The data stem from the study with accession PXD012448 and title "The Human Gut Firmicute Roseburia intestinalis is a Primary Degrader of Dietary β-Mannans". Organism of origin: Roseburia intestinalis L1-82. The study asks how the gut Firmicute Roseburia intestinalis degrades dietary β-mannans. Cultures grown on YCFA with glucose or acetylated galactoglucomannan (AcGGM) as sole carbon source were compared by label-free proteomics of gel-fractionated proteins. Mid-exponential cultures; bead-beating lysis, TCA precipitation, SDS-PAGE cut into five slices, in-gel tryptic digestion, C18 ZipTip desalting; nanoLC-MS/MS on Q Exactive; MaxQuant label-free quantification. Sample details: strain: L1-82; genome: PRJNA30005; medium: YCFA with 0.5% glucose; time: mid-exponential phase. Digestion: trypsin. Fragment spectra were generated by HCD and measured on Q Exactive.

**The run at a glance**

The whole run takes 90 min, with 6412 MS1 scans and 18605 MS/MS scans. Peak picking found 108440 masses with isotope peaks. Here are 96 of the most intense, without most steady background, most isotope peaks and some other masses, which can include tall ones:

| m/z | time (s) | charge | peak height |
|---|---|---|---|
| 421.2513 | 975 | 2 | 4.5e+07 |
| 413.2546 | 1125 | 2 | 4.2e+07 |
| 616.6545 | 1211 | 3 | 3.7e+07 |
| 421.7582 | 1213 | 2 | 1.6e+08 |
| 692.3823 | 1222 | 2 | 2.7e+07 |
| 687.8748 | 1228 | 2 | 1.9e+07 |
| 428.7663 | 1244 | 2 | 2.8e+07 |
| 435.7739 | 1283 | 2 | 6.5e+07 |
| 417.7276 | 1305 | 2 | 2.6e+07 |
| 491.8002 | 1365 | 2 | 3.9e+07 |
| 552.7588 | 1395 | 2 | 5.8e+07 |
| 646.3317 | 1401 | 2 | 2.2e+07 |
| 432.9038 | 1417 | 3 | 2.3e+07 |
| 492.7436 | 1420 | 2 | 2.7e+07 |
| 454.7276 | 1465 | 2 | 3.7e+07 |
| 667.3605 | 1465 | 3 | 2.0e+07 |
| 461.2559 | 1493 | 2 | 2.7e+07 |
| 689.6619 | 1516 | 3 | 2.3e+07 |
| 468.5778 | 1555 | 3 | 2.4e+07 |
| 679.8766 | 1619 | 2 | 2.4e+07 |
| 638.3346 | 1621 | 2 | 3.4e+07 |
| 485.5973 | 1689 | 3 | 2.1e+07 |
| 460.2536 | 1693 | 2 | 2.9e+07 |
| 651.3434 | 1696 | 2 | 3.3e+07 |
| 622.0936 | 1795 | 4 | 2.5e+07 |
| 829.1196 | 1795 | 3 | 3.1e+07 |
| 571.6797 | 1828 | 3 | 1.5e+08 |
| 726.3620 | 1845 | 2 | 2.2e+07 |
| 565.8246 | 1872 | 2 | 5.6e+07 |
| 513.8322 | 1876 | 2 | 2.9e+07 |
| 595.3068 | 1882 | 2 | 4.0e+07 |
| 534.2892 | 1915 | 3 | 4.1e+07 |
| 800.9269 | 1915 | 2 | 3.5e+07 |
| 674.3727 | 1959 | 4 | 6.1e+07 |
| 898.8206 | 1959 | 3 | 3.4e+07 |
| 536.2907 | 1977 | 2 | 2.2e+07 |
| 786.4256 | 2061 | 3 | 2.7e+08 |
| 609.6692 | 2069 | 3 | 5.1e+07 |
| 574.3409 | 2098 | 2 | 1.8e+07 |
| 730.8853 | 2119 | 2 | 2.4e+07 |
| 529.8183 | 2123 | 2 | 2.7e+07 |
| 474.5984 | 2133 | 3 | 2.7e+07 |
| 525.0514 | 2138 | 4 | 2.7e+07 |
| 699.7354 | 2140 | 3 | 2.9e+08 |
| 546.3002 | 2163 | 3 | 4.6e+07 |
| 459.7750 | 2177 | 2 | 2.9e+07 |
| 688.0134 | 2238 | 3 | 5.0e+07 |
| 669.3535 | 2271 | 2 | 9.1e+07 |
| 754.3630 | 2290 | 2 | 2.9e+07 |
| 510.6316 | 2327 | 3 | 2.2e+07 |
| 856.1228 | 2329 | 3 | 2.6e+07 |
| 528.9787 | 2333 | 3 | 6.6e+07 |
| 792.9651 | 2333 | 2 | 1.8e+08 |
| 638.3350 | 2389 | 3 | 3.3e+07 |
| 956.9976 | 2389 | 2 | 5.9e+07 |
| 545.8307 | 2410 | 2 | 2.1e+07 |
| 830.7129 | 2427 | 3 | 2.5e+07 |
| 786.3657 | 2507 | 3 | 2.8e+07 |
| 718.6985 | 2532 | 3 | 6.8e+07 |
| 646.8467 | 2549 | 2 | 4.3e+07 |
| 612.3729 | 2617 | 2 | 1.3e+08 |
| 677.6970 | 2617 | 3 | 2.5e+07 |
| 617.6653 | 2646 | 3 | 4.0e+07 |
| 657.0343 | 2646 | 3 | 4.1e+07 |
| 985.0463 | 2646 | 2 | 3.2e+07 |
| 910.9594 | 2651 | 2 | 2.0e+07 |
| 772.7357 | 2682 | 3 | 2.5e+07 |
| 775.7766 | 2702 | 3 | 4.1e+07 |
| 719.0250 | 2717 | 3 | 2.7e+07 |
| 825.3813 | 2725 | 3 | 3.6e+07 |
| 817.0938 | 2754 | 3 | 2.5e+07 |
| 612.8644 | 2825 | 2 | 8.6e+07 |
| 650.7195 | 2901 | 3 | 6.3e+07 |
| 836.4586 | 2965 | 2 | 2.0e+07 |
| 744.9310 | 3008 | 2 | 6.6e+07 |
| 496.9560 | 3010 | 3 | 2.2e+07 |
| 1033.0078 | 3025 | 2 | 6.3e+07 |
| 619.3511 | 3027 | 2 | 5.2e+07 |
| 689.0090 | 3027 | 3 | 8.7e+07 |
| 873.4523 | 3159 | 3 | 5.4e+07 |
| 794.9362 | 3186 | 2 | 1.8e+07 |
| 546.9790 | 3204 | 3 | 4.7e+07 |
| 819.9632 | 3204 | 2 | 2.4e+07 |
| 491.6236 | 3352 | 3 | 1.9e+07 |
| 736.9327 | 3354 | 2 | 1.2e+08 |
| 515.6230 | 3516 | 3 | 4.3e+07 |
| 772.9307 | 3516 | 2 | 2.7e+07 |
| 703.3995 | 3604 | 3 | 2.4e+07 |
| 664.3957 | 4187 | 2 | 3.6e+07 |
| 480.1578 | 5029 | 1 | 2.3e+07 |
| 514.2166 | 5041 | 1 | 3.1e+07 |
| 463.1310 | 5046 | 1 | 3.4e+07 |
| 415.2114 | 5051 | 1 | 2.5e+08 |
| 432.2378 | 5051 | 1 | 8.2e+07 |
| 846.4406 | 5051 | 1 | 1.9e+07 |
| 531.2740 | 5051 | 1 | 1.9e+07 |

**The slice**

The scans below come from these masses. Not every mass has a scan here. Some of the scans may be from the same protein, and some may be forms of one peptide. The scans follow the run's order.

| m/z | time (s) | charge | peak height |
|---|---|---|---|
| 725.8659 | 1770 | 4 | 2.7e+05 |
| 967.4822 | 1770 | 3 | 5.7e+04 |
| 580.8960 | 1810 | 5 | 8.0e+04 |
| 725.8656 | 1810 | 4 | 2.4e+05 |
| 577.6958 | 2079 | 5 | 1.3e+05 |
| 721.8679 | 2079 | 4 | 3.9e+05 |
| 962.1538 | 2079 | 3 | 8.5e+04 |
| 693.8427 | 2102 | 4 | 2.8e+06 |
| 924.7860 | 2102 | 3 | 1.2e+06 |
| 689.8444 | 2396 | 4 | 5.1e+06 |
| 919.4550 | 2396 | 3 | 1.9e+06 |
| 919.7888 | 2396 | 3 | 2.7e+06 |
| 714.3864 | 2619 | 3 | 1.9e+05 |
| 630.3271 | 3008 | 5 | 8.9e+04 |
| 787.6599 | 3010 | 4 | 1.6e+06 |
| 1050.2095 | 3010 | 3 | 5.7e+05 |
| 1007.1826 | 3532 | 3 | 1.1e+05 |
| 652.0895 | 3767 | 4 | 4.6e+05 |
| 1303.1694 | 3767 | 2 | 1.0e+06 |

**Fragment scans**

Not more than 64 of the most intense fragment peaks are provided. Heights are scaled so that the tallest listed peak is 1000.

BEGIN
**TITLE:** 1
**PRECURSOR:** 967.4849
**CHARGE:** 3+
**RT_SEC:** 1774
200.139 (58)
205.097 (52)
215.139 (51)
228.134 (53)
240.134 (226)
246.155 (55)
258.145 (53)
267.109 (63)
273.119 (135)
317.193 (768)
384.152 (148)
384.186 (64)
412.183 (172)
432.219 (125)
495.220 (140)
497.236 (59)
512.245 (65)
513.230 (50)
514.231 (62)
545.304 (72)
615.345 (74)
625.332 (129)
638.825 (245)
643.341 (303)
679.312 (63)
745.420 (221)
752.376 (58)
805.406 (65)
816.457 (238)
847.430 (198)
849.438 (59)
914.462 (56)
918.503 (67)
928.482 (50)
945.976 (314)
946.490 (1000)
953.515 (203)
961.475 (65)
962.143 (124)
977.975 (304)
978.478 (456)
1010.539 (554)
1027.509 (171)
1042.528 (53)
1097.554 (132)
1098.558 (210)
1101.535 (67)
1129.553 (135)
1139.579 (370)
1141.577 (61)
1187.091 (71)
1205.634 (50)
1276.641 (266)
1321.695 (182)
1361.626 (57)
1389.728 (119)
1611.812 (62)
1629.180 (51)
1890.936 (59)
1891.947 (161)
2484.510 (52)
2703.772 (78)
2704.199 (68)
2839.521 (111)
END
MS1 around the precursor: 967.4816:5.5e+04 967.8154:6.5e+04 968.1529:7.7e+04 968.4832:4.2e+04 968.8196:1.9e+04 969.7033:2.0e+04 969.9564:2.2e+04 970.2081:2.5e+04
Hits:
* KEGNTIGFVPTM[Oxidation]GYLHEGHASLIDAAR (99%)
From: Pantothenate synthetase (panC, C7GCJ0)
Explained peaks: int(GF) 205.097 | int(TI) 215.139 | b2-H2O 240.134 | y2 246.155 | b2 258.145 | int(HE) 267.109 | int(GNT) 273.119 | y3 317.193 | b4-NH3 412.183 | y4 432.219 | b5-H2O 512.245 | b5-NH3 513.230 | y5 545.304 | a6 615.345 | b6-H2O 625.332 | y12(2+) 638.825 | b6 643.341 | int(PTM[Oxidation]GYL) 679.312 | y7 745.420 | y15(2+) 805.406 | y8 816.457 | b8 847.430 | a9 918.503 | b9-H2O 928.482 | y18-CH4SO(2+) 945.976 | b9 946.490 | y9 953.515 | prec-H2O(3+) 961.475 | y18(2+) 977.975 | y18(2+) iso1 978.478 | y10 1010.539 | y19(2+) 1027.509 | y21-CH4SO(2+) 1097.554 | y21(2+) 1129.553 | y11 1139.579 | y12 1276.641 | y13 1389.728 | y18-CH4SO 1890.936

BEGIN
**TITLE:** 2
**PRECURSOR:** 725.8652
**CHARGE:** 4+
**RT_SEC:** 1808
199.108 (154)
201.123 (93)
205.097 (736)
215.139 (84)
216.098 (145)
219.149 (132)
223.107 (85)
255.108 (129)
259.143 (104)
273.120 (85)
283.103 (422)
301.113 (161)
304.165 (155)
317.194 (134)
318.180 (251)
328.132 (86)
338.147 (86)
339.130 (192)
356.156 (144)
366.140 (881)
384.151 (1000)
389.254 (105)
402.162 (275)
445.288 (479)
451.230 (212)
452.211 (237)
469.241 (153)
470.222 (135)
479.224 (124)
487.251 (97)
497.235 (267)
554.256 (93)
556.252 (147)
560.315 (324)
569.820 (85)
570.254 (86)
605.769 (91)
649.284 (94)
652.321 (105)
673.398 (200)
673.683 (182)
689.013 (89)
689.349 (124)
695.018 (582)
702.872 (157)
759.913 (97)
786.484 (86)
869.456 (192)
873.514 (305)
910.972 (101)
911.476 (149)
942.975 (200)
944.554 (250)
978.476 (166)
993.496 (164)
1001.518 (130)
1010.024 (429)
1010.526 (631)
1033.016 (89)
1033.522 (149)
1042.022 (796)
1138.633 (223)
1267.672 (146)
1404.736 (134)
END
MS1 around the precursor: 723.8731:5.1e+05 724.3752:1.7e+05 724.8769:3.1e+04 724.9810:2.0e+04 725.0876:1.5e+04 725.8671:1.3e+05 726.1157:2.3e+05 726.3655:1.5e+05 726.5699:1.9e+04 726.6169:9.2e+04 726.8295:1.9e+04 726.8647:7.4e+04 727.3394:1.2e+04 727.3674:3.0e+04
Hits:
* EGNTIGFVPTM[Oxidation]GYLHEGHASLIDAARK (99%)
From: Pantothenate synthetase (panC, C7GCJ0)
Explained peaks: int(PT) 199.108 | int(SL) 201.123 | int(GF) 205.097 | int(TI) 215.139 | int(NT) 216.098 | a3 273.120 | b3-H2O 283.103 | b3 301.113 | int(GFV) 304.165 | int(IGF) 318.180 | b4-H2O 384.151 | b4 402.162 | y4 445.288 | b5-H2O 497.235 | b6-H2O 554.256 | y5 560.315 | y11(2+) 569.820 | y6 673.398 | y19(3+) 695.018 | y13(2+) 702.872 | y7 786.484 | y16(2+) 869.456 | y8 873.514 | y17-CH4SO(2+) 910.972 | y17-CH4SO(2+) iso1 911.476 | y17(2+) 942.975 | y9 944.554 | y18(2+) 993.496 | y19-CH4SO(2+) 1010.024 | y19-CH4SO(2+) iso1 1010.526 | y19-H2O(2+) 1033.016 | y19-H2O(2+) iso1 1033.522 | y19(2+) 1042.022 | y11 1138.633 | y12 1267.672 | y13 1404.736

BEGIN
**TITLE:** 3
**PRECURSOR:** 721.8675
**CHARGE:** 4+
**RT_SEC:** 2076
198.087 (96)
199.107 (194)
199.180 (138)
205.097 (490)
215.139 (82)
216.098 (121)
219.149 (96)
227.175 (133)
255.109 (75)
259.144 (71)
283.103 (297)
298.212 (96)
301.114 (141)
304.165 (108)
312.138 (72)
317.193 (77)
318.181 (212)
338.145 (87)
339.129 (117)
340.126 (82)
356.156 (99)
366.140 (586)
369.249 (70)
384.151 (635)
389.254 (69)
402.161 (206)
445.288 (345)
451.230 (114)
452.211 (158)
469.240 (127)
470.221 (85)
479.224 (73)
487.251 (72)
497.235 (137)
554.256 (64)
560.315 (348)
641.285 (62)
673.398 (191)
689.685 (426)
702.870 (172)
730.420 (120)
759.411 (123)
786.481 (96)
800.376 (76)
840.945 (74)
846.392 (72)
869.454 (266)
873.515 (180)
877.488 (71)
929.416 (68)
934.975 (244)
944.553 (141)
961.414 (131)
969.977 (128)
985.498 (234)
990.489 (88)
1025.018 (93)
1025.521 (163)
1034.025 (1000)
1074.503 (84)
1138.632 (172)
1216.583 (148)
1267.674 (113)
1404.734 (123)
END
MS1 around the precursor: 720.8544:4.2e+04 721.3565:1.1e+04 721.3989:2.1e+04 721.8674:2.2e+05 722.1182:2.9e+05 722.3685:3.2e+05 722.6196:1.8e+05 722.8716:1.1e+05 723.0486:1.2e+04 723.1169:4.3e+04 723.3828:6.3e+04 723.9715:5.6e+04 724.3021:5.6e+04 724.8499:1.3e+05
Compared with scan 2, the neutral mass is about 15.99 Da lighter. The peaks in common include that scan's y7, y8, y9, y11, y12, y13, y13(2+) and y16(2+). Moved by the same mass, divided by the ion's charge: that scan's y17(2+) to 934.975, y18(2+) to 985.498, y19(2+) to 1034.025, y19(3+) to 689.685.
Hits:
* EGNTIGFVPTMGYLHEGHASLIDAARK (99%)
From: Pantothenate synthetase (panC, C7GCJ0)
Explained peaks: int(NT-H2O) 198.087 | int(PT) 199.107 | int(LI-CO) 199.180 | int(GF) 205.097 | int(TI) 215.139 | int(NT) 216.098 | int(LI) 227.175 | b3-H2O 283.103 | b3 301.114 | int(GFV) 304.165 | int(IGF) 318.181 | b4-H2O 384.151 | b4 402.161 | y4 445.288 | b5-H2O 497.235 | b6-H2O 554.256 | y5 560.315 | y6 673.398 | y19(3+) 689.685 | y13(2+) 702.870 | y14(2+) 759.411 | y7 786.481 | b15-H2O(2+) 800.376 | y15(2+) 840.945 | y16(2+) 869.454 | y8 873.515 | y17(2+) 934.975 | y9 944.553 | y18(2+) 985.498 | y19-H2O(2+) 1025.018 | y19-NH3(2+) 1025.521 | y19(2+) 1034.025 | y11 1138.632 | y12 1267.674 | y13 1404.734

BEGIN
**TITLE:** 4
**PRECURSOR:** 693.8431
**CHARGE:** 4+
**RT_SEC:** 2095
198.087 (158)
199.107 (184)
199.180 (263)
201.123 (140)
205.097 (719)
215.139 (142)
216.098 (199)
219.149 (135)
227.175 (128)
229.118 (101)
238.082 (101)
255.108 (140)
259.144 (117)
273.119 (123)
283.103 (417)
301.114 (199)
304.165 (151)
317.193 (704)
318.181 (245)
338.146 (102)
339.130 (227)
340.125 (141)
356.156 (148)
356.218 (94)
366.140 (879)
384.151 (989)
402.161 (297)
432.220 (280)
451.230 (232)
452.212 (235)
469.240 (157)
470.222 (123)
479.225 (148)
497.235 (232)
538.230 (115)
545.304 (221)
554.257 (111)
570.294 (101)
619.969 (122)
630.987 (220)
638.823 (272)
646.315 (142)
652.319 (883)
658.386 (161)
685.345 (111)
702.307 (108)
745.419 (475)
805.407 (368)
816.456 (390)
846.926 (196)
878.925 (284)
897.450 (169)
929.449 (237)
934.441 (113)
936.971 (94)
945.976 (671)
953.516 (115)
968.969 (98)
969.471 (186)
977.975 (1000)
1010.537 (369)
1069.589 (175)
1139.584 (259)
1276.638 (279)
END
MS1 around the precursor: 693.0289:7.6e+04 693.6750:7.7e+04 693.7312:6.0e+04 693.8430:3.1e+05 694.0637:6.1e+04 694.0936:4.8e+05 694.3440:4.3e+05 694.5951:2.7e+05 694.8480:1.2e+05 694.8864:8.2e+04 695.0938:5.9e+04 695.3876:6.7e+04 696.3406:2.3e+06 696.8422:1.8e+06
Relative to scan 2, the neutral mass is about 128.09 Da lighter. Shared peaks include scan 2's b3 and b4. Shifted by that mass: scan 2's y4 to 317.193 (y3 here), y5 to 432.220 (y4 here), y6 to 545.304 (y5 here), y7 to 658.386 (y6 here), y8 to 745.419 (y7 here).
Hits:
* EGNTIGFVPTM[Oxidation]GYLHEGHASLIDAAR (99%)
From: Pantothenate synthetase (panC, C7GCJ0)
Explained peaks: int(NT-H2O) 198.087 | int(PT) 199.107 | int(LI-CO) 199.180 | int(SL) 201.123 | int(GF) 205.097 | int(TI) 215.139 | int(NT) 216.098 | int(LI) 227.175 | int(ID) 229.118 | a3 273.119 | b3-H2O 283.103 | b3 301.114 | int(GFV) 304.165 | y3 317.193 | int(IGF) 318.181 | b4-H2O 384.151 | b4 402.161 | y4 432.220 | b5-H2O 497.235 | y5 545.304 | b6-H2O 554.257 | y11(2+) 570.294 | y17(3+) 619.969 | y12(2+) 638.823 | y18(3+) 652.319 | y6 658.386 | y19(3+) 685.345 | b7-NH3 702.307 | y7 745.419 | y15(2+) 805.407 | y8 816.456 | y16-CH4SO(2+) 846.926 | y16(2+) 878.925 | b9-H2O 897.450 | y17(2+) 929.449 | y18-CH4SO(2+) 945.976 | y9 953.516 | y18-H2O(2+) 968.969 | y18-NH3(2+) 969.471 | y18(2+) 977.975 | y10 1010.537 | y11 1139.584 | y12 1276.638

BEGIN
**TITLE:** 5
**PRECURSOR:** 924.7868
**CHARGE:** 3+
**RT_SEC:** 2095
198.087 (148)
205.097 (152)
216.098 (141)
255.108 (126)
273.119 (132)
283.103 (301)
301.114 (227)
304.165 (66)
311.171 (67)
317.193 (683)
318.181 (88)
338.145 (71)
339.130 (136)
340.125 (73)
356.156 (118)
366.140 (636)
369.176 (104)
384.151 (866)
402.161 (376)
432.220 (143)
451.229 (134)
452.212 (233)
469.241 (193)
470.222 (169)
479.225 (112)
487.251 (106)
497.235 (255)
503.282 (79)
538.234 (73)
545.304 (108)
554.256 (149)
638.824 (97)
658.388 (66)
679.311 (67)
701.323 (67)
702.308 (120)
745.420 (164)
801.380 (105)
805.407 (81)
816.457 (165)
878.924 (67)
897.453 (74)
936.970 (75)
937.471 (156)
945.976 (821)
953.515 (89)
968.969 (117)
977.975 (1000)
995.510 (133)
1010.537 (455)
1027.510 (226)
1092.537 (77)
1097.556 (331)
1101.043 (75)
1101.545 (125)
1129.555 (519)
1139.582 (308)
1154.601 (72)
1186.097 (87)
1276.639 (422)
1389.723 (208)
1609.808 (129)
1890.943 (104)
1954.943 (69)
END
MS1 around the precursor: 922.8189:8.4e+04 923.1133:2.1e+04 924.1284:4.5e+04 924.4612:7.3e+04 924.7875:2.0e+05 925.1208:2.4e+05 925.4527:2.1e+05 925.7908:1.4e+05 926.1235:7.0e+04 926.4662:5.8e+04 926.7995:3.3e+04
The same neutral mass as scan 4, at another charge and at about the same time. Shared peaks include that scan's y9, y10, y11, y12, y12(2+), y15(2+), y16(2+) and y18(2+).
Hits:
* EGNTIGFVPTM[Oxidation]GYLHEGHASLIDAAR (99%)
From: Pantothenate synthetase (panC, C7GCJ0)
Explained peaks: int(NT-H2O) 198.087 | int(GF) 205.097 | int(NT) 216.098 | a3 273.119 | b3-H2O 283.103 | b3 301.114 | int(GFV) 304.165 | y3 317.193 | int(IGF) 318.181 | b4-H2O 384.151 | b4 402.161 | y4 432.220 | b5-H2O 497.235 | y5 545.304 | b6-H2O 554.256 | y12(2+) 638.824 | y6 658.388 | int(PTM[Oxidation]GYL) 679.311 | b7-H2O 701.323 | b7-NH3 702.308 | y7 745.420 | b8-NH3 801.380 | y15(2+) 805.407 | y8 816.457 | y16(2+) 878.924 | b9-H2O 897.453 | y18-CH4SO(2+) 945.976 | y9 953.515 | y18-H2O(2+) 968.969 | y18(2+) 977.975 | y19-CH4SO(2+) 995.510 | y10 1010.537 | y19(2+) 1027.510 | y20-NH3(2+) 1092.537 | y21-CH4SO(2+) 1097.556 | y20(2+) 1101.043 | y20(2+) iso1 1101.545 | y21(2+) 1129.555 | y11 1139.582 | y22(2+) 1186.097 | y12 1276.639 | y13 1389.723 | y15 1609.808 | y18-CH4SO 1890.943 | y18 1954.943

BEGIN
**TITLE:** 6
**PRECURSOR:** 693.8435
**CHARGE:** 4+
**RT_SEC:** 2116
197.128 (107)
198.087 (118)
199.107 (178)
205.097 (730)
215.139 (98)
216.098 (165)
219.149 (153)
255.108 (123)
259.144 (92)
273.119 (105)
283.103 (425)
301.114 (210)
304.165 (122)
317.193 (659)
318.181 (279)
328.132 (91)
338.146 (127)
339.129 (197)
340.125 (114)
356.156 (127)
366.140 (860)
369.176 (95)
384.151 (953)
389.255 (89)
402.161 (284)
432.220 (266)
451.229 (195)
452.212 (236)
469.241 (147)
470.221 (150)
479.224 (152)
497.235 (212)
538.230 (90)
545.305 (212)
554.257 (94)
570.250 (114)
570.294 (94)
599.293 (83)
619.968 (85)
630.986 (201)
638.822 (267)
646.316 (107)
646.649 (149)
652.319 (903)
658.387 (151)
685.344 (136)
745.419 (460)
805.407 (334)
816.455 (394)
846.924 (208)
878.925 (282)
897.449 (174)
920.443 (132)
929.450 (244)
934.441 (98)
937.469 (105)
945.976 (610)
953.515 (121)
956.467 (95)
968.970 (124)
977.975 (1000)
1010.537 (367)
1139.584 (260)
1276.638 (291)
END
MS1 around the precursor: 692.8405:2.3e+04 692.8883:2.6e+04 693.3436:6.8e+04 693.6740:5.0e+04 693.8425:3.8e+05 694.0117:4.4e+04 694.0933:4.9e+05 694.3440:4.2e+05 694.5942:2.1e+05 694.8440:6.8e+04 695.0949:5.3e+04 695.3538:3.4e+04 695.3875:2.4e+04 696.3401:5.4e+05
Same precursor as scan 4 and at about the same time. Shared peaks include that scan's y12(2+), y15(2+), y16(2+), y17(2+), y17(3+), y18(2+), y18(3+) and y19(3+).
Hits:
* EGNTIGFVPTM[Oxidation]GYLHEGHASLIDAAR (99%)
From: Pantothenate synthetase (panC, C7GCJ0)
Explained peaks: int(VP) 197.128 | int(NT-H2O) 198.087 | int(PT) 199.107 | int(GF) 205.097 | int(TI) 215.139 | int(NT) 216.098 | a3 273.119 | b3-H2O 283.103 | b3 301.114 | int(GFV) 304.165 | y3 317.193 | int(IGF) 318.181 | b4-H2O 384.151 | b4 402.161 | y4 432.220 | b5-H2O 497.235 | y5 545.305 | b6-H2O 554.257 | y11(2+) 570.294 | y17(3+) 619.968 | y12(2+) 638.822 | y18(3+) 652.319 | y6 658.387 | y19(3+) 685.344 | y7 745.419 | y15(2+) 805.407 | y8 816.455 | y16-CH4SO(2+) 846.924 | y16(2+) 878.925 | b9-H2O 897.449 | y17-H2O(2+) 920.443 | y17(2+) 929.450 | y18-CH4SO(2+) 945.976 | y9 953.515 | y18-H2O(2+) 968.970 | y18(2+) 977.975 | y10 1010.537 | y11 1139.584 | y12 1276.638

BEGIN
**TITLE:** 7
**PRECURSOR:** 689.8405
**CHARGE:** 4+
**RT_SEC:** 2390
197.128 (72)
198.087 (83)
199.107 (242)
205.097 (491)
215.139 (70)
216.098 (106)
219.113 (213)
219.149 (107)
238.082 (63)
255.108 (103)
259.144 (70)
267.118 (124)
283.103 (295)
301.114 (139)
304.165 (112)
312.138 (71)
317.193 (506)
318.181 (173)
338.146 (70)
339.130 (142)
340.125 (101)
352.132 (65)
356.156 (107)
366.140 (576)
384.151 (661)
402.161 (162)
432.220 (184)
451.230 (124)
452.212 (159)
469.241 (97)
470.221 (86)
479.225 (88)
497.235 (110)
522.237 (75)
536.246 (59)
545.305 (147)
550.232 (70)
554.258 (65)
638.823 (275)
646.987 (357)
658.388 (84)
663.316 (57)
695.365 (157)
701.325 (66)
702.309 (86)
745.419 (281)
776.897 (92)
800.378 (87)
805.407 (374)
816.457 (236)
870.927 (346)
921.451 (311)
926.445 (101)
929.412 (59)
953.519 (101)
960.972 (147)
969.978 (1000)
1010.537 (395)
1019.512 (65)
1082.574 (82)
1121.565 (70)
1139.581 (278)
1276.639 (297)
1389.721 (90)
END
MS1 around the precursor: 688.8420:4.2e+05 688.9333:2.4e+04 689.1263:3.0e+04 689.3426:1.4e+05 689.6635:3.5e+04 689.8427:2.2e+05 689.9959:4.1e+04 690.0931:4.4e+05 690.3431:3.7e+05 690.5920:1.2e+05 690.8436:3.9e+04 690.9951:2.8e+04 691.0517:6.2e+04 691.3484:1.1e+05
Against scan 5, the neutral mass is about 16.01 Da lighter. The peaks in common include scan 5's y8, y9, y10, y11, y12, y12(2+), y13 and y15(2+). Shifted by that mass, divided by the ion's charge: that scan's y16(2+) to 870.927, y18(2+) to 969.978, y19(2+) to 1019.512, y21(2+) to 1121.565.
Hits:
* EGNTIGFVPTMGYLHEGHASLIDAAR (99%)
From: Pantothenate synthetase (panC, C7GCJ0)
Explained peaks: int(VP) 197.128 | int(NT-H2O) 198.087 | int(PT) 199.107 | int(GF) 205.097 | int(TI) 215.139 | int(NT) 216.098 | b3-H2O 283.103 | b3 301.114 | int(GFV) 304.165 | y3 317.193 | int(IGF) 318.181 | int(MGY) 352.132 | b4-H2O 384.151 | b4 402.161 | y4 432.220 | b5-H2O 497.235 | y5 545.305 | int(PTMGY) 550.232 | b6-H2O 554.258 | y12(2+) 638.823 | y18(3+) 646.987 | y6 658.388 | int(PTMGYL) 663.316 | y13(2+) 695.365 | b7-H2O 701.325 | b7-NH3 702.309 | y7 745.419 | y14(2+) 776.897 | y15(2+) 805.407 | y8 816.457 | y16(2+) 870.927 | y17(2+) 921.451 | y9 953.519 | y18-H2O(2+) 960.972 | y18(2+) 969.978 | y10 1010.537 | y19(2+) 1019.512 | y21(2+) 1121.565 | y11 1139.581 | y12 1276.639 | y13 1389.721

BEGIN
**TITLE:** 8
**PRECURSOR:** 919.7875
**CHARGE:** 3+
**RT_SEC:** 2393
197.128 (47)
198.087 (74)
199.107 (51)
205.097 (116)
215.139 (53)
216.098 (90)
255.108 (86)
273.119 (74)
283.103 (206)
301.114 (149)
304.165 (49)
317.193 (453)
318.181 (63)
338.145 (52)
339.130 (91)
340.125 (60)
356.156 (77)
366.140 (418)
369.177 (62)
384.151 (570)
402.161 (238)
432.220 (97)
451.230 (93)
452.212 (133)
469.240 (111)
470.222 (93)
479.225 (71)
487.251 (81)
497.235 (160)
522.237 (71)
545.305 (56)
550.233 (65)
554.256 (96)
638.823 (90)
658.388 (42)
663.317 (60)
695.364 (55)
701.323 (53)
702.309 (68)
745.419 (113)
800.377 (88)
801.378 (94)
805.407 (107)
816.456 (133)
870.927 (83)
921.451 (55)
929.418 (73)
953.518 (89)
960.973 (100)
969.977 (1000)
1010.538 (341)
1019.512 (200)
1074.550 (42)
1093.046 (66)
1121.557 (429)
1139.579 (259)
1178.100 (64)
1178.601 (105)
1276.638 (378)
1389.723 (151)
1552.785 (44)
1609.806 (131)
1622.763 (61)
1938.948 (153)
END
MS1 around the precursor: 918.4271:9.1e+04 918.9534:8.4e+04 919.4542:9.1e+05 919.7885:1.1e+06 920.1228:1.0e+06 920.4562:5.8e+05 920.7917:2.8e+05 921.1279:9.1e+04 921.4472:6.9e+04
Hits:
* EGNTIGFVPTMGYLHEGHASLIDAAR selected as M+1 (99%)
From: Pantothenate synthetase (panC, C7GCJ0)
Explained peaks: int(VP) 197.128 | int(NT-H2O) 198.087 | int(PT) 199.107 | int(GF) 205.097 | int(TI) 215.139 | int(NT) 216.098 | a3 273.119 | b3-H2O 283.103 | b3 301.114 | int(GFV) 304.165 | y3 317.193 | int(IGF) 318.181 | b4-H2O 384.151 | b4 402.161 | y4 432.220 | b5-H2O 497.235 | y5 545.305 | int(PTMGY) 550.233 | b6-H2O 554.256 | y12(2+) 638.823 | y6 658.388 | int(PTMGYL) 663.317 | y13(2+) 695.364 | b7-H2O 701.323 | b7-NH3 702.309 | y7 745.419 | b15-H2O(2+) 800.377 | b8-NH3 801.378 | y15(2+) 805.407 | y8 816.456 | y16(2+) 870.927 | y17(2+) 921.451 | y9 953.518 | y18-H2O(2+) 960.973 | y18(2+) 969.977 | y10 1010.538 | y19(2+) 1019.512 | y20(2+) 1093.046 | y21(2+) 1121.557 | y11 1139.579 | y22(2+) 1178.100 | y22(2+) iso1 1178.601 | y12 1276.638 | y13 1389.723 | y14 1552.785 | y15 1609.806 | y18 1938.948

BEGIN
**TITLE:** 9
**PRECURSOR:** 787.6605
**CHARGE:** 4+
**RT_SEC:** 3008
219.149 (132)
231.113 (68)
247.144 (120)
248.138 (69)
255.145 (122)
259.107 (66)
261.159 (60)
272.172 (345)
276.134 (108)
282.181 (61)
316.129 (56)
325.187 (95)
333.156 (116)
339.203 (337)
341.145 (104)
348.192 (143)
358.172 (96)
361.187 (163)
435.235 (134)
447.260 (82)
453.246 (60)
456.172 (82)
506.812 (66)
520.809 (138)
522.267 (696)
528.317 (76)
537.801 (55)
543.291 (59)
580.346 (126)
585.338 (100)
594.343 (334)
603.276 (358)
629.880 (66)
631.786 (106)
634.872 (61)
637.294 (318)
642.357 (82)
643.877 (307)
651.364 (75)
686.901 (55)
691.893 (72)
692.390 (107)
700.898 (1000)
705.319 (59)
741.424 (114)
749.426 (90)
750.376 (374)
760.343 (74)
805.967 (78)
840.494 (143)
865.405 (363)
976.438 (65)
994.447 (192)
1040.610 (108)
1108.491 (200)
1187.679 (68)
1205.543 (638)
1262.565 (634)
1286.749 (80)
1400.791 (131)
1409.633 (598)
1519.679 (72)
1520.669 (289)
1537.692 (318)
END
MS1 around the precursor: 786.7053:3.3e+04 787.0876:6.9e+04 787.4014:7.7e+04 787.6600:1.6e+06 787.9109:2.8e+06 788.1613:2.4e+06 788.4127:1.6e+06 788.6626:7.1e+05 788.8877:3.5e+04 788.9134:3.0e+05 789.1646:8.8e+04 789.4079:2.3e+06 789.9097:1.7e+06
Hits:
* KNN[Deamidated]GKVVVSIFVNPIQFGPNEDLDSYPR (85%)
* KN[Deamidated]NGKVVVSIFVNPIQFGPNEDLDSYPR (15%)
Positional isomers that this scan does not fully resolve.
From: Pantothenate synthetase (panC, C7GCJ0)
Explained peaks (first sequence): int(FV-CO) 219.149 | int(FV) 247.144 | int(QF-CO) 248.138 | y2-NH3 255.145 | int(IF) 261.159 | y2 272.172 | int(QF) 276.134 | int(NPI) 325.187 | int(QFG) 333.156 | int(PIQ) 339.203 | b3-NH3 341.145 | int(SIF) 348.192 | b3 358.172 | int(FVN) 361.187 | y3 435.235 | int(VSIF) 447.260 | int(NPIQ) 453.246 | int(PNED) 456.172 | b10(2+) 520.809 | y4 522.267 | b5 543.291 | b11-H2O(2+) 585.338 | b11(2+) 594.343 | y10(2+) 603.276 | y11(2+) 631.786 | b12-H2O(2+) 634.872 | y5 637.294 | b6 642.357 | b12(2+) 643.877 | b13-H2O(2+) 691.893 | b13-NH3(2+) 692.390 | b13(2+) 700.898 | y12(2+) 705.319 | b7 741.424 | b14(2+) 749.426 | y6 750.376 | y13-H2O(2+) 760.343 | b15(2+) 805.967 | b8 840.494 | y7 865.405 | y8-H2O 976.438 | y8 994.447 | b10 1040.610 | y9 1108.491 | b11 1187.679 | y10 1205.543 | y11 1262.565 | b12 1286.749 | b13 1400.791 | y12 1409.633 | y13-H2O 1519.679 | y13-NH3 1520.669 | y13 1537.692

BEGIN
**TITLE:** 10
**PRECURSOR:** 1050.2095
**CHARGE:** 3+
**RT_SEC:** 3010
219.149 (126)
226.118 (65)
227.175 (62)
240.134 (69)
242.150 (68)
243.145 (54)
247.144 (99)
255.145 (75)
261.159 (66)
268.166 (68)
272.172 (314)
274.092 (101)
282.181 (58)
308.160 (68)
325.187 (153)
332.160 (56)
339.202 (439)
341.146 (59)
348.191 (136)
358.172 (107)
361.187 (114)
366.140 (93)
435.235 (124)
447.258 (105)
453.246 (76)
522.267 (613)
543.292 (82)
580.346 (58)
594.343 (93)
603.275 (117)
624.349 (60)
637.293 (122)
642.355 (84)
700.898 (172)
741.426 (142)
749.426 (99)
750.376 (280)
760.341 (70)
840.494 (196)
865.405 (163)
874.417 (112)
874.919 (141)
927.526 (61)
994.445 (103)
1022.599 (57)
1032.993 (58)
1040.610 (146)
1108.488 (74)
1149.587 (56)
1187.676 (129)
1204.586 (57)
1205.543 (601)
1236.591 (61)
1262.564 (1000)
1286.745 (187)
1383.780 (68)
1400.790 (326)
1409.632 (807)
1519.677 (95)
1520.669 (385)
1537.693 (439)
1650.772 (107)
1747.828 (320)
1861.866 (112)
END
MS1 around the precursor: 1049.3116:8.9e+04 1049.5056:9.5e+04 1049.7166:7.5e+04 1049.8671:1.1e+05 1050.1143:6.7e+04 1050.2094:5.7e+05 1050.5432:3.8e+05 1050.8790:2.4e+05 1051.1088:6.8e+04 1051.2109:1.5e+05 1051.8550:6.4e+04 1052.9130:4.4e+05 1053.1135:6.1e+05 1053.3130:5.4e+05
Hits:
* KNN[Deamidated]GKVVVSIFVNPIQFGPNEDLDSYPR selected as M+1 (90%)
From: Pantothenate synthetase (panC, C7GCJ0)
Explained peaks: int(FV-CO) 219.149 | b2-NH3 226.118 | int(IQ) 242.150 | b2 243.145 | int(FV) 247.144 | y2-NH3 255.145 | int(IF) 261.159 | y2 272.172 | int(NPI) 325.187 | int(PIQ) 339.202 | b3-NH3 341.146 | int(SIF) 348.191 | b3 358.172 | int(FVN) 361.187 | y3 435.235 | int(VSIF) 447.258 | int(NPIQ) 453.246 | y4 522.267 | b5 543.292 | b11(2+) 594.343 | y10(2+) 603.275 | b6-H2O 624.349 | y5 637.293 | b6 642.355 | b13(2+) 700.898 | b7 741.426 | b14(2+) 749.426 | y6 750.376 | y13-H2O(2+) 760.341 | b8 840.494 | y7 865.405 | y15(2+) 874.417 | y15(2+) iso1 874.919 | b9 927.526 | y8 994.445 | b10-H2O 1022.599 | b10 1040.610 | y9 1108.488 | b11 1187.676 | y10 1205.543 | y11 1262.564 | b12 1286.745 | b13 1400.790 | y12 1409.632 | y13-H2O 1519.677 | y13-NH3 1520.669 | y13 1537.693 | y14 1650.772 | y15 1747.828 | y16 1861.866

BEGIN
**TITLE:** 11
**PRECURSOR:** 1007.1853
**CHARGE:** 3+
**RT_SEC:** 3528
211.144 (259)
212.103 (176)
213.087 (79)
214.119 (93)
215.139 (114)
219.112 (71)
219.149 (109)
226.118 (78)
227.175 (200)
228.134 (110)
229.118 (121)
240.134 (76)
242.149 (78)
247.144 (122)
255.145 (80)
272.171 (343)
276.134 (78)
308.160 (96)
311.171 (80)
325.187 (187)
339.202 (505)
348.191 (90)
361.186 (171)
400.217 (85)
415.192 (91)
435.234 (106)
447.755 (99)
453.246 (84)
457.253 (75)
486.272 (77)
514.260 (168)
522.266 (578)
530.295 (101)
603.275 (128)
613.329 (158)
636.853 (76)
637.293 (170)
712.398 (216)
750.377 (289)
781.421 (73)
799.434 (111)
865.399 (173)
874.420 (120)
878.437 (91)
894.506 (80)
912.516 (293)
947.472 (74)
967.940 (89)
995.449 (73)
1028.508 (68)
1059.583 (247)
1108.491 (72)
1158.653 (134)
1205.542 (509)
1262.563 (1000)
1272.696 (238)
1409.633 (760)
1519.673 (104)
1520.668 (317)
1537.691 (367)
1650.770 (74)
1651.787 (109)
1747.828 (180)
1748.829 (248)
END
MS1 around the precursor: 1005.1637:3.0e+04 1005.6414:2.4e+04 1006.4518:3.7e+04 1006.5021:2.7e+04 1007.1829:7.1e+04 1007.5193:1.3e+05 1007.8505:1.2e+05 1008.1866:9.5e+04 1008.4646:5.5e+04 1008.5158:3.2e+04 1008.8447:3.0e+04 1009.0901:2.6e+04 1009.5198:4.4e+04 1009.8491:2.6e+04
Compared with scan 9, the neutral mass is about 128.08 Da lighter. Recurring here: that scan's y6, y7, y9, y10, y10(2+), y11, y12 and y13. Moved by the same mass, divided by the ion's charge: that scan's b8 to 712.398 (b7 here), b10 to 912.516 (b9 here), b11 to 1059.583 (b10 here), b11(2+) to 530.295 (b10(2+) here), b12 to 1158.653 (b11 here).
Hits:
* NN[Deamidated]GKVVVSIFVNPIQFGPNEDLDSYPR (95%)
* N[Deamidated]NGKVVVSIFVNPIQFGPNEDLDSYPR (5%)
Positional isomers that this scan does not fully resolve.
From: Pantothenate synthetase (panC, C7GCJ0)
Explained peaks (first sequence): int(PI) 211.144 | int(NP) 212.103 | int(VN) 214.119 | int(FV-CO) 219.149 | int(DL) 229.118 | int(IQ) 242.149 | int(FV) 247.144 | y2-NH3 255.145 | y2 272.171 | int(QF) 276.134 | int(VNP) 311.171 | int(NPI) 325.187 | int(PIQ) 339.202 | b7-NH3(2+) 348.191 | int(FVN) 361.186 | b8(2+) 400.217 | b4 415.192 | y3 435.234 | b9-H2O(2+) 447.755 | int(NPIQ) 453.246 | int(PIQF) 486.272 | b5 514.260 | y4 522.266 | b10(2+) 530.295 | y10(2+) 603.275 | b6 613.329 | b12(2+) 636.853 | y5 637.293 | b7 712.398 | y6 750.377 | b8-H2O 781.421 | b8 799.434 | y7 865.399 | y15(2+) 874.420 | b9-H2O 894.506 | b9 912.516 | b10 1059.583 | y9 1108.491 | b11 1158.653 | y10 1205.542 | y11 1262.563 | b12 1272.696 | y12 1409.633 | y13-H2O 1519.673 | y13-NH3 1520.668 | y13 1537.691 | y14 1650.770 | y14 iso1 1651.787 | y15 1747.828 | y15 iso1 1748.829

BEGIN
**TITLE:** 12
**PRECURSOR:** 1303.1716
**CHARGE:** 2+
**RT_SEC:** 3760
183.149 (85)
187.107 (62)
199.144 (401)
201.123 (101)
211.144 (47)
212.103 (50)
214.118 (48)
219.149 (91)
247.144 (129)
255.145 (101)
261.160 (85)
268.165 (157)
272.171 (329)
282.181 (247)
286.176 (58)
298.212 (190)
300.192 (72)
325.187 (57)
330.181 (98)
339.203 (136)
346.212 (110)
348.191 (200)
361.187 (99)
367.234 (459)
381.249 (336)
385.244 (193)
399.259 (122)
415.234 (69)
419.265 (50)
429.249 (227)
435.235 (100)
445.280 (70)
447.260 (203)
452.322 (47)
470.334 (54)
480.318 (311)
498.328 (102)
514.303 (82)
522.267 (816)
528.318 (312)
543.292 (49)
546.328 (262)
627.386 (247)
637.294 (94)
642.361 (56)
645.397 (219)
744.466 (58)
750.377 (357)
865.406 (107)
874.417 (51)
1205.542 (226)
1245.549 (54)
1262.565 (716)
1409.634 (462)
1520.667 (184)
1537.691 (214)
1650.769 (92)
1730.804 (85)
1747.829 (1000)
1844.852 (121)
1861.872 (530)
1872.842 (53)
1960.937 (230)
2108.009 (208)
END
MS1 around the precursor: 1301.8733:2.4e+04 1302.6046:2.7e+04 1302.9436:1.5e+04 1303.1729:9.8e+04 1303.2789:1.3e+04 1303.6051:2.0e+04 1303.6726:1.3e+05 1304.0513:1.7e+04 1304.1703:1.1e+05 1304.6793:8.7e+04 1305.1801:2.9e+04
Relative to scan 11, the neutral mass is about 414.21 Da lighter. Recurring here: that scan's y7, y10, y11, y12, y13, y14, y15 and y15(2+).
Hits:
* VVVSIFVNPIQFGPNEDLDSYPR (99%)
From: Pantothenate synthetase (panC, C7GCJ0)
Explained peaks: int(PI-CO) 183.149 | int(VS) 187.107 | b2 199.144 | int(SI) 201.123 | int(PI) 211.144 | int(NP) 212.103 | int(VN) 214.118 | int(FV-CO) 219.149 | int(FV) 247.144 | y2-NH3 255.145 | int(IF) 261.160 | int(VVS-H2O) 268.165 | y2 272.171 | int(VSI-H2O) 282.181 | int(VVS) 286.176 | b3 298.212 | int(VSI) 300.192 | int(NPI) 325.187 | int(SIF-H2O) 330.181 | int(PIQ) 339.203 | int(SIF) 348.191 | int(FVN) 361.187 | b4-H2O 367.234 | b4 385.244 | int(VVSI) 399.259 | y3 435.235 | int(VSIF) 447.260 | a5 470.334 | b5-H2O 480.318 | b5 498.328 | y4 522.267 | int(PIQFG) 543.292 | b6-H2O 627.386 | y5 637.294 | b6 645.397 | b7 744.466 | y6 750.377 | y7 865.406 | y15(2+) 874.417 | y10 1205.542 | y11 1262.565 | y12 1409.634 | y13-NH3 1520.667 | y13 1537.691 | y14 1650.769 | y15-NH3 1730.804 | y15 1747.829 | y16-NH3 1844.852 | y16 1861.872 | y17 1960.937 | y18 2108.009

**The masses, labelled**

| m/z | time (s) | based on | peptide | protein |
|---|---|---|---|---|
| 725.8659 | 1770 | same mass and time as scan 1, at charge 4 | KEGNTIGFVPTM[Oxidation]GYLHEGHASLIDAAR | panC |
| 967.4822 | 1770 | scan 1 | KEGNTIGFVPTM[Oxidation]GYLHEGHASLIDAAR | panC |
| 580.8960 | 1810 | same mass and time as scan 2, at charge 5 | EGNTIGFVPTM[Oxidation]GYLHEGHASLIDAARK | panC |
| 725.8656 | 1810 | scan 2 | EGNTIGFVPTM[Oxidation]GYLHEGHASLIDAARK | panC |
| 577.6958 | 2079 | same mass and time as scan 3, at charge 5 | EGNTIGFVPTMGYLHEGHASLIDAARK | panC |
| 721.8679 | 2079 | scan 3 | EGNTIGFVPTMGYLHEGHASLIDAARK | panC |
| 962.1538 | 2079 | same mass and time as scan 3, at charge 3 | EGNTIGFVPTMGYLHEGHASLIDAARK | panC |
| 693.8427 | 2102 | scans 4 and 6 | EGNTIGFVPTM[Oxidation]GYLHEGHASLIDAAR | panC |
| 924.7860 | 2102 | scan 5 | EGNTIGFVPTM[Oxidation]GYLHEGHASLIDAAR | panC |
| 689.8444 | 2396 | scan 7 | EGNTIGFVPTMGYLHEGHASLIDAAR | panC |
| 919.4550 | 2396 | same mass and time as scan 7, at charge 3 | EGNTIGFVPTMGYLHEGHASLIDAAR | panC |
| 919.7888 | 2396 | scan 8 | EGNTIGFVPTMGYLHEGHASLIDAAR selected as M+1 | panC |
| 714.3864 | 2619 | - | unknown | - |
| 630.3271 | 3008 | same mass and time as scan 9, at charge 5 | KNN[Deamidated]GKVVVSIFVNPIQFGPNEDLDSYPR (site uncertain) | panC |
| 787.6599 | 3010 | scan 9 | KNN[Deamidated]GKVVVSIFVNPIQFGPNEDLDSYPR (site uncertain) | panC |
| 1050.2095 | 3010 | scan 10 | KNN[Deamidated]GKVVVSIFVNPIQFGPNEDLDSYPR selected as M+1 | panC |
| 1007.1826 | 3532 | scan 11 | NN[Deamidated]GKVVVSIFVNPIQFGPNEDLDSYPR (site uncertain) | panC |
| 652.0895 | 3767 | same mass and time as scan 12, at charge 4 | VVVSIFVNPIQFGPNEDLDSYPR | panC |
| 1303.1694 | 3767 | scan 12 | VVVSIFVNPIQFGPNEDLDSYPR | panC |

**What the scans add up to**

- Scans 1, 2, 3, 4, 5, 6, 7, 8, 9, 10, 11 and 12: 6 peptides of Pantothenate synthetase (panC, C7GCJ0). These scans cover residues 19-73 of its 281 residues.